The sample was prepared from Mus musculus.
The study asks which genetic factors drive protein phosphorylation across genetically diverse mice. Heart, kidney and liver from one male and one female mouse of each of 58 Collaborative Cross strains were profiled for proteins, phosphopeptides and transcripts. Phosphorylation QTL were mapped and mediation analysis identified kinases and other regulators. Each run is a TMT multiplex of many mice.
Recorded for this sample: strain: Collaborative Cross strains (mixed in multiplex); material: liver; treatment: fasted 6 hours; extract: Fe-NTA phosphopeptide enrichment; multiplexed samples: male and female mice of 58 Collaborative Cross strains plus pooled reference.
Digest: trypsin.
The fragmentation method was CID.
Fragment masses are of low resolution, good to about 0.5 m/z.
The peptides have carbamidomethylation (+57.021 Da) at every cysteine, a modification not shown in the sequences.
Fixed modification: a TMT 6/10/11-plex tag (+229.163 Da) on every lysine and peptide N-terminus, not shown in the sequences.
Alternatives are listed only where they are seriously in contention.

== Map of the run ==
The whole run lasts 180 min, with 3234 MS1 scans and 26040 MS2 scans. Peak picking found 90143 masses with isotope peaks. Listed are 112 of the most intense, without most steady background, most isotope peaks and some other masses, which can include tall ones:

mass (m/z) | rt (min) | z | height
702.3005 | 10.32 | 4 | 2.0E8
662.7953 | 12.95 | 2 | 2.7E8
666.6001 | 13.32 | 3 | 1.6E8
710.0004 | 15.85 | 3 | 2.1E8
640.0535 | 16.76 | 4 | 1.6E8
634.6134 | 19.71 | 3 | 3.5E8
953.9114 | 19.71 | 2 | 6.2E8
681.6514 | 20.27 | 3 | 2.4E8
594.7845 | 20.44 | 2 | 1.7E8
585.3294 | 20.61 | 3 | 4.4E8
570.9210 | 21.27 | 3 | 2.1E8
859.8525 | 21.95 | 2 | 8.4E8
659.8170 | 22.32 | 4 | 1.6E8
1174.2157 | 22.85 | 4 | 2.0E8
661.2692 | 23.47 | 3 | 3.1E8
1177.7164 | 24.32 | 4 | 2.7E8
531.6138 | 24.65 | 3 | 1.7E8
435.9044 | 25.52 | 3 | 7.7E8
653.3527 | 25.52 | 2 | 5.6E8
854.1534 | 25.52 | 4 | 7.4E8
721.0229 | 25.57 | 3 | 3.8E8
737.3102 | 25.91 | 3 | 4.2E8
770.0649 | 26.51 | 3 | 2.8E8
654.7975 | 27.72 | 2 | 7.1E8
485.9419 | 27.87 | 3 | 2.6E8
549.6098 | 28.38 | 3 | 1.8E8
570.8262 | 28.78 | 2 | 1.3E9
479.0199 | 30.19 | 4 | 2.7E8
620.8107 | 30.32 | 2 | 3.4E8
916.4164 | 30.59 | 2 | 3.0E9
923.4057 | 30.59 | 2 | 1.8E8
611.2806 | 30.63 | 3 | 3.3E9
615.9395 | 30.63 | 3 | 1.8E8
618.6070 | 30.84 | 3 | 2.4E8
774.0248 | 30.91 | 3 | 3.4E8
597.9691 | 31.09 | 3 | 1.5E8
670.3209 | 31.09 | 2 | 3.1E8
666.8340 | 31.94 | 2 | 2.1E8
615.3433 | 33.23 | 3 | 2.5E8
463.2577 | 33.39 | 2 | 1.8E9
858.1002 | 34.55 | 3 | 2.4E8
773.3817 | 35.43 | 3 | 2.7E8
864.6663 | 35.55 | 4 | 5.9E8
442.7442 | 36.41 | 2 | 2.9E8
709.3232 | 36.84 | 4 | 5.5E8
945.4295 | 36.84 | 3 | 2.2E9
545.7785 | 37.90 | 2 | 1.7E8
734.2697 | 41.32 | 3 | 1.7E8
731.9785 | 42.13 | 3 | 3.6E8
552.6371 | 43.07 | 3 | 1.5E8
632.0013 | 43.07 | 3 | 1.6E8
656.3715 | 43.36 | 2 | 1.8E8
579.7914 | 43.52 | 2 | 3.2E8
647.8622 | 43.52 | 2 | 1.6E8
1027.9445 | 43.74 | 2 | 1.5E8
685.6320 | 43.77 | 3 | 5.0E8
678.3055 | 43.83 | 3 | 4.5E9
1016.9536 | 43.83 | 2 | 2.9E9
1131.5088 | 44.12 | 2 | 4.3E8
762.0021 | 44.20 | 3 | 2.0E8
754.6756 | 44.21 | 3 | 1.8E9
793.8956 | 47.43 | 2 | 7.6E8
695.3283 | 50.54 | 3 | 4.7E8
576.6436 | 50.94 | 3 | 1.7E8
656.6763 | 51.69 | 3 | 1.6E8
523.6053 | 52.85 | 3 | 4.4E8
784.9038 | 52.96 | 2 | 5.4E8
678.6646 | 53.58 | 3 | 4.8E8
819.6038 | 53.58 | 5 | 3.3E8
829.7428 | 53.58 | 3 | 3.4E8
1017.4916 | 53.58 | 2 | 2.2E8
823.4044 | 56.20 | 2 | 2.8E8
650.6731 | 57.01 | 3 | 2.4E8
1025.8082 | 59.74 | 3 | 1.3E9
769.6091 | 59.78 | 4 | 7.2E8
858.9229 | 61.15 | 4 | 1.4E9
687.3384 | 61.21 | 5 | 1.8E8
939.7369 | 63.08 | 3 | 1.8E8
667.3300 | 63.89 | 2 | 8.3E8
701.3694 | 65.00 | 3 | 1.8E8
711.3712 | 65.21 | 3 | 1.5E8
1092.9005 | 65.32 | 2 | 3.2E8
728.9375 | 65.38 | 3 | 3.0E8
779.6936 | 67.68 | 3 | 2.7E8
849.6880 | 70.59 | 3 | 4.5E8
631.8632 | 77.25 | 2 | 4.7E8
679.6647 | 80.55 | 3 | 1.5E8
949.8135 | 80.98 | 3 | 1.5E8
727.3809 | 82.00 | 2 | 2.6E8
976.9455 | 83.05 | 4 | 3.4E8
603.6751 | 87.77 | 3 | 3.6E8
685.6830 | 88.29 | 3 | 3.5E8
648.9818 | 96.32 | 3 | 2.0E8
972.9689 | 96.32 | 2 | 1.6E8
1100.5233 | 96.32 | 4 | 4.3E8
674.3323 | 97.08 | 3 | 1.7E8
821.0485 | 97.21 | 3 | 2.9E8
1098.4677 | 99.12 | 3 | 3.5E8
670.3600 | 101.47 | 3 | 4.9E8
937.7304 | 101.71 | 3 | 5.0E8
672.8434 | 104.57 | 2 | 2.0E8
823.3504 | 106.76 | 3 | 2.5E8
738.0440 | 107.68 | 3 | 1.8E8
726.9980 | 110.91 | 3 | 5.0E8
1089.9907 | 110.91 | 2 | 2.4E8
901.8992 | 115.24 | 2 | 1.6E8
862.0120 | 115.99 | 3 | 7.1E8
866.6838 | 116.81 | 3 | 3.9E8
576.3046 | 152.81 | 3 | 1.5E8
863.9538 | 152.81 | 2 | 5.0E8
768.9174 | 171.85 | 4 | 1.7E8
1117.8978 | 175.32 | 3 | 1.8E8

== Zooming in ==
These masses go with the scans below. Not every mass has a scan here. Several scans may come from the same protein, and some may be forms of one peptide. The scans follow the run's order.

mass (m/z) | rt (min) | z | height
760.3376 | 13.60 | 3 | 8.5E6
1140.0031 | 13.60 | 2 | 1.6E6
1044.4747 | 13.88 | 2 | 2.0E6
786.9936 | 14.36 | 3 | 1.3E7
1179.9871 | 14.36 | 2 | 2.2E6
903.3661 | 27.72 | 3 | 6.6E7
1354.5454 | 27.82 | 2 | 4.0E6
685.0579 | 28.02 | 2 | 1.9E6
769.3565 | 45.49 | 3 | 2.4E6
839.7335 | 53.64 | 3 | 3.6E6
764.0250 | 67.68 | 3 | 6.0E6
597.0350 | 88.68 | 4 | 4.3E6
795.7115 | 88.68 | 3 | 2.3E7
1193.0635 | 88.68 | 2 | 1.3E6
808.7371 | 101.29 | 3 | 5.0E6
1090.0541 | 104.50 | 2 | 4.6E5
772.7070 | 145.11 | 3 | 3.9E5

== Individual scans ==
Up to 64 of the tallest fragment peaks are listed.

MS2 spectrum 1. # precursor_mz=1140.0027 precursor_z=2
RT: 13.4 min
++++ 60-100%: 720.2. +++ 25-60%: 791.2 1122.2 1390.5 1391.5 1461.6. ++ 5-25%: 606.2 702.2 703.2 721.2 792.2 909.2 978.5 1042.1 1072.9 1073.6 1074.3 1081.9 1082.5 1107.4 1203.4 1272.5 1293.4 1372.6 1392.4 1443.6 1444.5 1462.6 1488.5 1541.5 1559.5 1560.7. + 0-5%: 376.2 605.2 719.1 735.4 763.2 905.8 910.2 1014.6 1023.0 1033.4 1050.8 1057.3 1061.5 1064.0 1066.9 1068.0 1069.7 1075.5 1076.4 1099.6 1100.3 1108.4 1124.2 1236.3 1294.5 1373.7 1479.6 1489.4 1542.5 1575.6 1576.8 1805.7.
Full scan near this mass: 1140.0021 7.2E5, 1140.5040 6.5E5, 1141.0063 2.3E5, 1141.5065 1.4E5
Candidate: SNSSDAPGEES[Phospho]SSETEK
Confidence: fairly confident, 85%
Runners-up: SNSSDAPGEESSS[Phospho]ETEK - doubtful, 5%
Annotation (best match):
376.2 → y1
605.2 → b4
606.2 → y3
702.2 → b5-18
720.2 → b5
721.2 → b5 iso1
763.2 → a6
791.2 → b6
792.2 → b6 iso1
909.2 → y6
910.2 → y6 iso1
978.5 → y7-98
1057.3 → b9-17
1074.3 → b9
1075.5 → b9 iso1
1076.4 → y7
1107.4 → y8-98
1108.4 → y8-98 iso1
1203.4 → b10
1272.5 → b11-98
1293.4 → y10-98
1294.5 → y10-98 iso1
1390.5 → y11-98
1391.5 → y10
1392.4 → y10 iso1
1461.6 → y12-98
1462.6 → y12-98 iso1
1488.5 → y11
1489.4 → y11 iso1
1541.5 → y12-18
1559.5 → y12
1560.7 → y12 iso1
1575.6 → b14-98
1805.7 → b16-98

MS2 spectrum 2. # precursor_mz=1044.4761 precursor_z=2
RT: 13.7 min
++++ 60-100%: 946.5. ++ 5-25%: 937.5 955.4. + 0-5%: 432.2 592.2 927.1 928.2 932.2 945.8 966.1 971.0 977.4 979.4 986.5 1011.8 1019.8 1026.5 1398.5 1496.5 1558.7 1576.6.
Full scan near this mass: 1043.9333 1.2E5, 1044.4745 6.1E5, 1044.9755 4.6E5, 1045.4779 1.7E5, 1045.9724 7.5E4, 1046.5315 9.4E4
Candidate: SDS[Phospho]EEKS[Phospho]DSEK
Confidence: doubtful, 35%
Runners-up: S[Phospho]DS[Phospho]EEKSDSEK - doubtful, 20%; S[Phospho]DSEEKS[Phospho]DSEK - doubtful, 5%
Annotation (best match):
432.2 → b2
592.2 → y3
1398.5 → b8-98
1496.5 → b8
1558.7 → y9-98

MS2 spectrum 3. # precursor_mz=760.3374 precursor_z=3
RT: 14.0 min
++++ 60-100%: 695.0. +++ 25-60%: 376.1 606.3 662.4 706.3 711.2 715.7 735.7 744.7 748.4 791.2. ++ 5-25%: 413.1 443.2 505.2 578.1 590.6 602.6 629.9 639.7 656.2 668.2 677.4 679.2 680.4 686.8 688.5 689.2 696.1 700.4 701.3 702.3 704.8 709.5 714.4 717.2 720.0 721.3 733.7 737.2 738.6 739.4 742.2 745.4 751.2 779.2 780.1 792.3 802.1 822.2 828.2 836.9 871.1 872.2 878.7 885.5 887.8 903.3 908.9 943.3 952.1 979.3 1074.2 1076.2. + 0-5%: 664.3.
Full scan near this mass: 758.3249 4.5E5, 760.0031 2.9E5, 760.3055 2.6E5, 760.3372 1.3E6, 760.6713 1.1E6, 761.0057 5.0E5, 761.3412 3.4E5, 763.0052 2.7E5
Candidate: SNSSDAPGEES[Phospho]SSETEK
Confidence: doubtful, 35%
Runners-up: SNSSDAPGEESS[Phospho]SETEK - doubtful, 30%; SNSSDAPGEESSS[Phospho]ETEK - doubtful, 25%
Annotation (best match):
376.1 → y1
413.1 → b2-18
505.2 → y2
606.3 → y3
668.2 → y9^2
680.4 → b12-98^2
717.2 → y4-18
744.7 → y11^2
791.2 → b6
792.3 → b6 iso1
822.2 → y5
887.8 → b15^2
903.3 → b16-98^2
943.3 → b16-18^2
1076.2 → y7

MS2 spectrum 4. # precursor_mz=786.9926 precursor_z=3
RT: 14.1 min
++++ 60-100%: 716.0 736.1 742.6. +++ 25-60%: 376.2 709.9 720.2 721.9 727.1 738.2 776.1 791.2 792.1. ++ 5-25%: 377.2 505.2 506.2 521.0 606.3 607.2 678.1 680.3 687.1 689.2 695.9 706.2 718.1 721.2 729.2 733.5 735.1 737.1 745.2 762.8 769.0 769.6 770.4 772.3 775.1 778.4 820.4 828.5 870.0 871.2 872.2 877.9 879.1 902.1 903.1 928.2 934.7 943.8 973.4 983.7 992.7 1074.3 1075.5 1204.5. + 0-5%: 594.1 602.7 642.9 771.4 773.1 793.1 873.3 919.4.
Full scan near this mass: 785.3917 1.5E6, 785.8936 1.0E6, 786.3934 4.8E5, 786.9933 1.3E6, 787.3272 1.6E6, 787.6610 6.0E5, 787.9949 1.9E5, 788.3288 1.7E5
Candidate: SNSSDAPGEES[Phospho]SS[Phospho]ETEK
Confidence: tentative, 50%
Runners-up: SNSSDAPGEESS[Phospho]S[Phospho]ETEK - doubtful, 35%; SNSSDAPGEES[Phospho]S[Phospho]SETEK - doubtful, 10%
Annotation (best match):
376.2 → y1
377.2 → y1 iso1
505.2 → y2
506.2 → y2 iso1
606.3 → y3
607.2 → y3 iso1
680.3 → b12-98^2
720.2 → b5 or b12-18^2
729.2 → b12^2
736.1 → y10^2
791.2 → b6
820.4 → y12^2
828.5 → b14-98^2
877.9 → y13^2
928.2 → b15^2
992.7 → b16^2

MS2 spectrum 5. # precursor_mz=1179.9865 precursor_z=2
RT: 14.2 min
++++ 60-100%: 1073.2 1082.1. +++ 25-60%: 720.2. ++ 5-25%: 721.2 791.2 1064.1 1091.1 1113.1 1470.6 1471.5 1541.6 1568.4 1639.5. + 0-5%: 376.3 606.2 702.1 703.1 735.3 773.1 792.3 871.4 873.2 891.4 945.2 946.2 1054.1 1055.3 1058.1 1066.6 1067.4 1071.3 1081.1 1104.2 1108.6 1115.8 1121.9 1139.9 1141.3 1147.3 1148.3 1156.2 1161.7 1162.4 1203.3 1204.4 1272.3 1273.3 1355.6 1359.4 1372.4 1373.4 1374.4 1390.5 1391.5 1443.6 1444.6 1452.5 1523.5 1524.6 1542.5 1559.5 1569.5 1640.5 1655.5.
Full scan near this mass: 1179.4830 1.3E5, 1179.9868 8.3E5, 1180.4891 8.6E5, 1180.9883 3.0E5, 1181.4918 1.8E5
Against scan 1, this peptide measures about 79.97 Da heavier. Shared peaks include that scan's b5, b6, b10, y1 and y3. Moved by the same mass: scan 1's y7 to 1156.2, y11 to 1568.4, y12 to 1639.5.
Candidate: SNSSDAPGEES[Phospho]SS[Phospho]ETEK
Confidence: leaning, 75%
Runners-up: SNSSDAPGEES[Phospho]S[Phospho]SETEK - doubtful, 15%; SNSSDAPGEESS[Phospho]S[Phospho]ETEK - doubtful, 5%
Annotation (best match):
376.3 → y1
606.2 → y3
702.1 → b5-18
720.2 → b5
721.2 → b5 iso1
735.3 → y4
791.2 → b6
792.3 → b6 iso1
871.4 → b7-17
891.4 → y6-98
1156.2 → y7
1203.3 → b10
1204.4 → b10 iso1
1272.3 → b11-98
1273.3 → b11-98 iso1
1359.4 → b12-98
1373.4 → y10-98
1374.4 → y10-98 iso1
1470.6 → y11-98
1541.6 → y12-98
1542.5 → y12-98 iso1
1568.4 → y11
1569.5 → y11 iso1
1639.5 → y12
1640.5 → y12 iso1
1655.5 → b14-98

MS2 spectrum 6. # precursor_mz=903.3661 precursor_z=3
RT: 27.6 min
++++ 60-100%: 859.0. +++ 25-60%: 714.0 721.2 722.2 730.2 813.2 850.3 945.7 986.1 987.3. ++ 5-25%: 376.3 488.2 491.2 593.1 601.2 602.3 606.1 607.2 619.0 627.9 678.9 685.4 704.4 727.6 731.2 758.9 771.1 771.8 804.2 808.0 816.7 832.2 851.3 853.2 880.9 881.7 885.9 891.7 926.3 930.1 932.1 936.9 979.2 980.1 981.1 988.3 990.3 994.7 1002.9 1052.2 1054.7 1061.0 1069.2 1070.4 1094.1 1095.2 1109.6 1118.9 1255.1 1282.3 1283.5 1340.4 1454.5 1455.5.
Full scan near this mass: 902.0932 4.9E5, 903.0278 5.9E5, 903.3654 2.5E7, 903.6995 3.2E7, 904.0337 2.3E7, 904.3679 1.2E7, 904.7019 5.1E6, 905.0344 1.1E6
Candidate: EELEQQT[Phospho]DGDCDEEDDDK
Confidence: confident, 99%
Annotation:
376.3 → y1
488.2 → b2
491.2 → y2
601.2 → b3
602.3 → b3 iso1
606.1 → y3
607.2 → y3 iso1
627.9 → y8^2
678.9 → b10-98^2
685.4 → y9^2
714.0 → y10^2
721.2 → y4
722.2 → y4 iso1
727.6 → b10^2
730.2 → b4
731.2 → b4 iso1
758.9 → b11-98^2
771.1 → y11^2
808.0 → b11^2
816.7 → b12-98^2
832.2 → y5-18
850.3 → y5
851.3 → y5 iso1
880.9 → b13-98^2
930.1 → b13^2
945.7 → b14-98^2
979.2 → y6
990.3 → y14^2
994.7 → b14^2
1002.9 → b15-98^2
1052.2 → b15^2
1054.7 → y15^2
1069.2 → b7-98
1109.6 → b16^2
1282.3 → b8
1454.5 → b10
1455.5 → b10 iso1

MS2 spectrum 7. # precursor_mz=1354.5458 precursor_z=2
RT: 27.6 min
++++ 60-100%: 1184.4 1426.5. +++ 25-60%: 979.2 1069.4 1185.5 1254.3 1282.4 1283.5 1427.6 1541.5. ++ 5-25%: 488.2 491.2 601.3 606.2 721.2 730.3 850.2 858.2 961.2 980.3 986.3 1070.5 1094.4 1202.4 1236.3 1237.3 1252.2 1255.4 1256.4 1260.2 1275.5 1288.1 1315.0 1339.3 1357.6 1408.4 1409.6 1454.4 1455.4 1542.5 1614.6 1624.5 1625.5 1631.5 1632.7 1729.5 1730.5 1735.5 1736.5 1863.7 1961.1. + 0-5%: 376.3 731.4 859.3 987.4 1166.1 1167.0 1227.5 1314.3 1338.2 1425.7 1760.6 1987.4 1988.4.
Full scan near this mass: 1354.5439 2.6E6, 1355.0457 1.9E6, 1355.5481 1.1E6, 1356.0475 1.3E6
Same neutral mass as scan 6, in a different charge state and at about the same time. Recurring here: scan 6's b8, b10, y1, y2, y3, y4, y5 and y6.
Candidate: EELEQQT[Phospho]DGDCDEEDDDK
Confidence: confident, 99%
Annotation:
376.3 → y1
488.2 → b2
491.2 → y2
601.3 → b3
606.2 → y3
721.2 → y4
730.3 → b4
731.4 → b4 iso1
850.2 → y5
858.2 → b5
859.3 → b5 iso1
961.2 → y6-18
979.2 → y6
980.3 → y6 iso1
986.3 → b6
987.4 → b6 iso1
1069.4 → b7-98
1070.5 → b7-98 iso1
1094.4 → y7
1184.4 → b8-98
1185.5 → b8-98 iso1
1236.3 → y8-18
1237.3 → y8-17
1254.3 → y8
1255.4 → y8 iso1
1282.4 → b8
1283.5 → b8 iso1
1339.3 → b9
1408.4 → y10-18
1426.5 → y10
1427.6 → y10 iso1
1454.4 → b10
1455.4 → b10 iso1
1541.5 → y11
1542.5 → y11 iso1
1614.6 → b11
1624.5 → y12-98
1625.5 → y12-98 iso1
1631.5 → b12-98
1632.7 → b12-98 iso1
1729.5 → b12
1730.5 → b12 iso1
1760.6 → b13-98

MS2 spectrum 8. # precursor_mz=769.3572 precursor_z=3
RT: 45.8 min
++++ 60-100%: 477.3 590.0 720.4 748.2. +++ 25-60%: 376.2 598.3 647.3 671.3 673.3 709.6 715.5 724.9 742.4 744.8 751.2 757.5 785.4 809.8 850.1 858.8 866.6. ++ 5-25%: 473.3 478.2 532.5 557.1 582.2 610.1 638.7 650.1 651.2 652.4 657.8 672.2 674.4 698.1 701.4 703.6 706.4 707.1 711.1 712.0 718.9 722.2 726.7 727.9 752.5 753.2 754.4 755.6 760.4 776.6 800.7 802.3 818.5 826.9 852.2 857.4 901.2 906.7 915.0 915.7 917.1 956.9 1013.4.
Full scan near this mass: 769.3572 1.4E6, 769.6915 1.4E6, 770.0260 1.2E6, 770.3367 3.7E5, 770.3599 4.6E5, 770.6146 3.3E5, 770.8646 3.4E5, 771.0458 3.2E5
Candidate: SQHSS[Phospho]GNGNDFEM[Oxidation]ITK
Confidence: tentative, 50%
Runners-up: SQHS[Phospho]SGNGNDFEM[Oxidation]ITK - tentative, 40%; S[Phospho]QHSSGNGNDFEM[Oxidation]ITK - doubtful, 5%
Annotation (best match):
376.2 → y1
477.3 → y2
478.2 → y2 iso1
582.2 → b3
590.0 → b9^2
598.3 → b10-98^2
647.3 → b10^2
785.4 → b12^2
809.8 → b13-98^2
858.8 → b13^2
866.6 → y5 or b14-98^2
917.1 → b15-98^2
1013.4 → y6

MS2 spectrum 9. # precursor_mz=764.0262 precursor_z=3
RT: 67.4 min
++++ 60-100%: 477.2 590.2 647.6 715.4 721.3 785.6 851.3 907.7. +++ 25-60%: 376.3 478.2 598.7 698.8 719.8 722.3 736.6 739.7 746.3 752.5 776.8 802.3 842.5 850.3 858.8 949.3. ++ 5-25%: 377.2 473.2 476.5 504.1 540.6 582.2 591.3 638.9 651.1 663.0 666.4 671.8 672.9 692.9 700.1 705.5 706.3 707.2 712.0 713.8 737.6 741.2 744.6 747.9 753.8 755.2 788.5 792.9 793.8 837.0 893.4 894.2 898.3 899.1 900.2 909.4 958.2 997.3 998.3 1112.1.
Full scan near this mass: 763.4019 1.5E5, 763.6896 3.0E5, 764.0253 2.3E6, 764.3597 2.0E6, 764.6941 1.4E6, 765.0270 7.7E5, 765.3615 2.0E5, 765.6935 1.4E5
Candidate: SQHS[Phospho]SGNGNDFEMITK
Confidence: tentative, 45%
Runners-up: SQHSS[Phospho]GNGNDFEMITK - tentative, 40%; S[Phospho]QHSSGNGNDFEMITK - doubtful, 10%
Annotation (best match):
376.3 → y1
377.2 → y1 iso1
477.2 → y2
478.2 → y2 iso1
504.1 → b7^2
540.6 → b9-98^2
582.2 → b3
590.2 → y3
591.3 → y3 iso1
647.6 → b10^2
651.1 → b4-98
671.8 → b11-98^2
721.3 → y4
722.3 → y4 iso1
736.6 → b12-98^2
785.6 → b12^2
850.3 → y5
851.3 → b13^2
893.4 → b6
894.2 → b6 iso1
898.3 → b14-18^2
907.7 → b14^2
997.3 → y6
998.3 → y6 iso1

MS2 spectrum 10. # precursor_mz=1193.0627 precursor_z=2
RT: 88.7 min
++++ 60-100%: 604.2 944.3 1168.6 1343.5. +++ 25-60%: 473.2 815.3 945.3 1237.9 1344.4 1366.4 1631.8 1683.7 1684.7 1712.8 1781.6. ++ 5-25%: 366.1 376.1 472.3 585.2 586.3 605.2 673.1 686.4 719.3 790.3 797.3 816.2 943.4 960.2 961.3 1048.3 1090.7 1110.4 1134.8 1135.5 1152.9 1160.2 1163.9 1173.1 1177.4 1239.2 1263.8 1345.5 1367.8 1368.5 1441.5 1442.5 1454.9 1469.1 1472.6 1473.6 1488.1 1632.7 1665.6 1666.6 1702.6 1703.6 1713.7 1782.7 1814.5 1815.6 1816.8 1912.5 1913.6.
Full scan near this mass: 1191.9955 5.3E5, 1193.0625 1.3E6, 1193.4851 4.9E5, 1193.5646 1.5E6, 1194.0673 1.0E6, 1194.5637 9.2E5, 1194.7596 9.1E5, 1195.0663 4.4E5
Candidate: EIITEEPS[Phospho]EEEADMPK
Confidence: confident, 99%
Annotation:
376.1 → y1
472.3 → b2
473.2 → y2
585.2 → b3
604.2 → y3
605.2 → y3 iso1
686.4 → b4
719.3 → y4
790.3 → y5
797.3 → b5-18
815.3 → b5
816.2 → b5 iso1
944.3 → b6
945.3 → b6 iso1
1048.3 → y7
1110.4 → b8-98
1177.4 → y8
1343.5 → y10-98
1344.4 → y9
1345.5 → y9 iso1
1368.5 → b10-98
1441.5 → y10
1442.5 → y10 iso1
1472.6 → y11-98
1473.6 → y11-98 iso1
1666.6 → b12
1683.7 → b13-98
1684.7 → b13-98 iso1
1702.6 → y13-98
1703.6 → y13-98 iso1
1781.6 → b13
1782.7 → b13 iso1
1814.5 → b14-98
1912.5 → b14
1913.6 → b14 iso1

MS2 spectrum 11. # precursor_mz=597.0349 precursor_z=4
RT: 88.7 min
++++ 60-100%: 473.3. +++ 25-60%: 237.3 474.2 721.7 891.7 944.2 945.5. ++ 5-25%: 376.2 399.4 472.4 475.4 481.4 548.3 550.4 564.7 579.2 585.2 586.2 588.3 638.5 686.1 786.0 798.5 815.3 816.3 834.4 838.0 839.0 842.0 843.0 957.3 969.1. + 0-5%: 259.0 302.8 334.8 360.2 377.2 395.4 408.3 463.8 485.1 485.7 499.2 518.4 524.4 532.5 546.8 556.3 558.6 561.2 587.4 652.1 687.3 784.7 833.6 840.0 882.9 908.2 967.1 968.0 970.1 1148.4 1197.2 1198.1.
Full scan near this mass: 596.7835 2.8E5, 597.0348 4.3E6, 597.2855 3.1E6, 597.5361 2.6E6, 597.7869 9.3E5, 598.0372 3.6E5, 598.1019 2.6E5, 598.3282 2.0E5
The same neutral mass as scan 10, in a different charge state and at about the same time. Recurring here: scan 10's b3, b4, b5, b6, y1 and y2.
Candidate: EIITEEPS[Phospho]EEEADMPK
Confidence: fairly confident, 90%
Runners-up: EIIT[Phospho]EEPSEEEADMPK - doubtful, 10%
Annotation (best match):
237.3 → y2^2
360.2 → y4^2
376.2 → y1
377.2 → y1 iso1
473.3 → y2
474.2 → y2 iso1
585.2 → b3
586.2 → b3 iso1
686.1 → b4
721.7 → y10^2
784.7 → b12-98^2
798.5 → b11^2
815.3 → b5
816.3 → b5 iso1
891.7 → b13^2
944.2 → b6
957.3 → y14^2 or b14^2

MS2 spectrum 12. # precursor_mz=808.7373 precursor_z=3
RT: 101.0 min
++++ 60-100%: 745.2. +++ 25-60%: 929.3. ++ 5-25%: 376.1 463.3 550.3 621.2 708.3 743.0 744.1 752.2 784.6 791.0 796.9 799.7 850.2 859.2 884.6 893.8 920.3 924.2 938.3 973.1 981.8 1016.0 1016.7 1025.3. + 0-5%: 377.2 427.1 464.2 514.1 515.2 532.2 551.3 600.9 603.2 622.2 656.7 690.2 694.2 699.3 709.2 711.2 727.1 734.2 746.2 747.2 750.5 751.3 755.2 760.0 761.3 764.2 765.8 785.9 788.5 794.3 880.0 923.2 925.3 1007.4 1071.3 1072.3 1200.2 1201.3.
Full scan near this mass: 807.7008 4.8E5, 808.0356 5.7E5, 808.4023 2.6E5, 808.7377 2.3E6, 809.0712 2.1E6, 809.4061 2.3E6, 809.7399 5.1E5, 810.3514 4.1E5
Candidate: TTS[Phospho]PDLFESQSLTSASSK
Confidence: leaning, 75%
Runners-up: TT[Phospho]SPDLFESQSLTSASSK - doubtful, 10%; T[Phospho]TSPDLFESQSLTSASSK - doubtful, 5%
Annotation (best match):
376.1 → y1
377.2 → y1 iso1
463.3 → y2
464.2 → y2 iso1
550.3 → y3
551.3 → y3 iso1
603.2 → y4-18
621.2 → y4
622.2 → y4 iso1
708.3 → y5
709.2 → y5 iso1
743.0 → b11-18^2
799.7 → b12-18^2 or b12-17^2
850.2 → b13-18^2 or b13-17^2
859.2 → b13^2
893.8 → b14-18^2 or b14-17^2
929.3 → b15-18^2
981.8 → b16^2

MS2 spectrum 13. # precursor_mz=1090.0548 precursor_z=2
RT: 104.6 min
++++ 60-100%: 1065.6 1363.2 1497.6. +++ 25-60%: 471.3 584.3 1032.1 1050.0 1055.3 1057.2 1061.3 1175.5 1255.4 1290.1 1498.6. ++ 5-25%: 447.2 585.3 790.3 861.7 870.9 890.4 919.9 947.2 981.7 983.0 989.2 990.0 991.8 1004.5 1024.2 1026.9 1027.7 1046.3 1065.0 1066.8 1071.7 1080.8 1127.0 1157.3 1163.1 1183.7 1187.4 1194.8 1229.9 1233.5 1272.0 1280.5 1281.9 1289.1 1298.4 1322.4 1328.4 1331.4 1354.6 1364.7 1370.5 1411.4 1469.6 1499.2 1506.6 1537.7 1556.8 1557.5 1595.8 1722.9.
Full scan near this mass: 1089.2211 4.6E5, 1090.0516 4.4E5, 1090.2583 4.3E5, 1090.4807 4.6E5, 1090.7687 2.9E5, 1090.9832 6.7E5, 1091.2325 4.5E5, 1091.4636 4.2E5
Candidate: no confident match

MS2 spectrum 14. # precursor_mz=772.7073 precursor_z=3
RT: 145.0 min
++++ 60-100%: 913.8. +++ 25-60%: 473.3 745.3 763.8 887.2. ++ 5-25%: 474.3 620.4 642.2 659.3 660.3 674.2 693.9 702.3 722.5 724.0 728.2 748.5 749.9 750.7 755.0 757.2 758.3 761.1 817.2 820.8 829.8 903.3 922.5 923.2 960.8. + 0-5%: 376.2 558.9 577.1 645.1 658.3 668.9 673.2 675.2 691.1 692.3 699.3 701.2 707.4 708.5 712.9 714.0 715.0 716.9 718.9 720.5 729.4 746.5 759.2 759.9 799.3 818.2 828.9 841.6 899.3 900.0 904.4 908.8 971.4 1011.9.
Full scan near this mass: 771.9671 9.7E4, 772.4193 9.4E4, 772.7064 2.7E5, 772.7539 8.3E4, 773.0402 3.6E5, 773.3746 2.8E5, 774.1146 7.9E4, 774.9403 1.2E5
Candidate: SSSM[Oxidation]S[Phospho]YVDGFIGTWPK
Confidence: doubtful, 30%
Runners-up: SSS[Phospho]M[Oxidation]SYVDGFIGTWPK - doubtful, 20%; SS[Phospho]SM[Oxidation]SYVDGFIGTWPK - doubtful, 15%; S[Phospho]SSM[Oxidation]SYVDGFIGTWPK - doubtful, 15%
Annotation (best match):
473.3 → y2
474.3 → y2 iso1
659.3 → y3
693.9 → b10^2
707.4 → b5-98
750.7 → b11^2
829.8 → b13^2
913.8 → y13^2

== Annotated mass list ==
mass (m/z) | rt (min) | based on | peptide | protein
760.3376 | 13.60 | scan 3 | SNSSDAPGEES[Phospho]SSETEK (site uncertain) | Ddx21
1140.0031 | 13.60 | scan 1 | SNSSDAPGEES[Phospho]SSETEK (site uncertain) | Ddx21
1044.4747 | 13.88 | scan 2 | SDS[Phospho]EEKS[Phospho]DSEK (only a guess) | Sec62, if the peptide is right
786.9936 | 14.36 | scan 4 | SNSSDAPGEES[Phospho]SS[Phospho]ETEK (site uncertain) | Ddx21
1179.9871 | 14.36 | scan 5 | SNSSDAPGEES[Phospho]SS[Phospho]ETEK (site uncertain) | Ddx21
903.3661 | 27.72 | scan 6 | EELEQQT[Phospho]DGDCDEEDDDK | Sec62
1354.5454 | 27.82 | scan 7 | EELEQQT[Phospho]DGDCDEEDDDK | Sec62
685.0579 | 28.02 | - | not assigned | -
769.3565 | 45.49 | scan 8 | SQHSS[Phospho]GNGNDFEM[Oxidation]ITK (site uncertain) | Sec62
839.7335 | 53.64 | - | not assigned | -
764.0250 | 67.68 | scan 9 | SQHS[Phospho]SGNGNDFEMITK (site uncertain) | Sec62
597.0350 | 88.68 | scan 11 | EIITEEPS[Phospho]EEEADMPK (site uncertain) | Ddx21
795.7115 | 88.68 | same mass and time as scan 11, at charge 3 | EIITEEPS[Phospho]EEEADMPK (site uncertain) | Ddx21
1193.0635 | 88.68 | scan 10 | EIITEEPS[Phospho]EEEADMPK | Ddx21
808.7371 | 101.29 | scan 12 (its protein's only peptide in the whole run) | TTS[Phospho]PDLFESQSLTSASSK (site uncertain) | Epn2 (rests on one peptide)
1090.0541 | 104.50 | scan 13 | not assigned | -
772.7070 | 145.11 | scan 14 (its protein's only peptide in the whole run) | SSSM[Oxidation]S[Phospho]YVDGFIGTWPK (only a guess) | Camsap2, if the peptide is right (rests on one peptide)

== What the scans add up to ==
- Scans 1, 3, 4, 5, 10 and 11: 2 peptides of Nucleolar RNA helicase 2 (Ddx21, Q9JIK5). These scans cover residues 111-126 and 233-249 of its 851 residues.
- Scans 6, 7, 8 and 9: 2 peptides of Translocation protein SEC62 (Sec62, Q8BU14). These scans cover residues 353-386 of its 398 residues. Scan 2 may belong here too.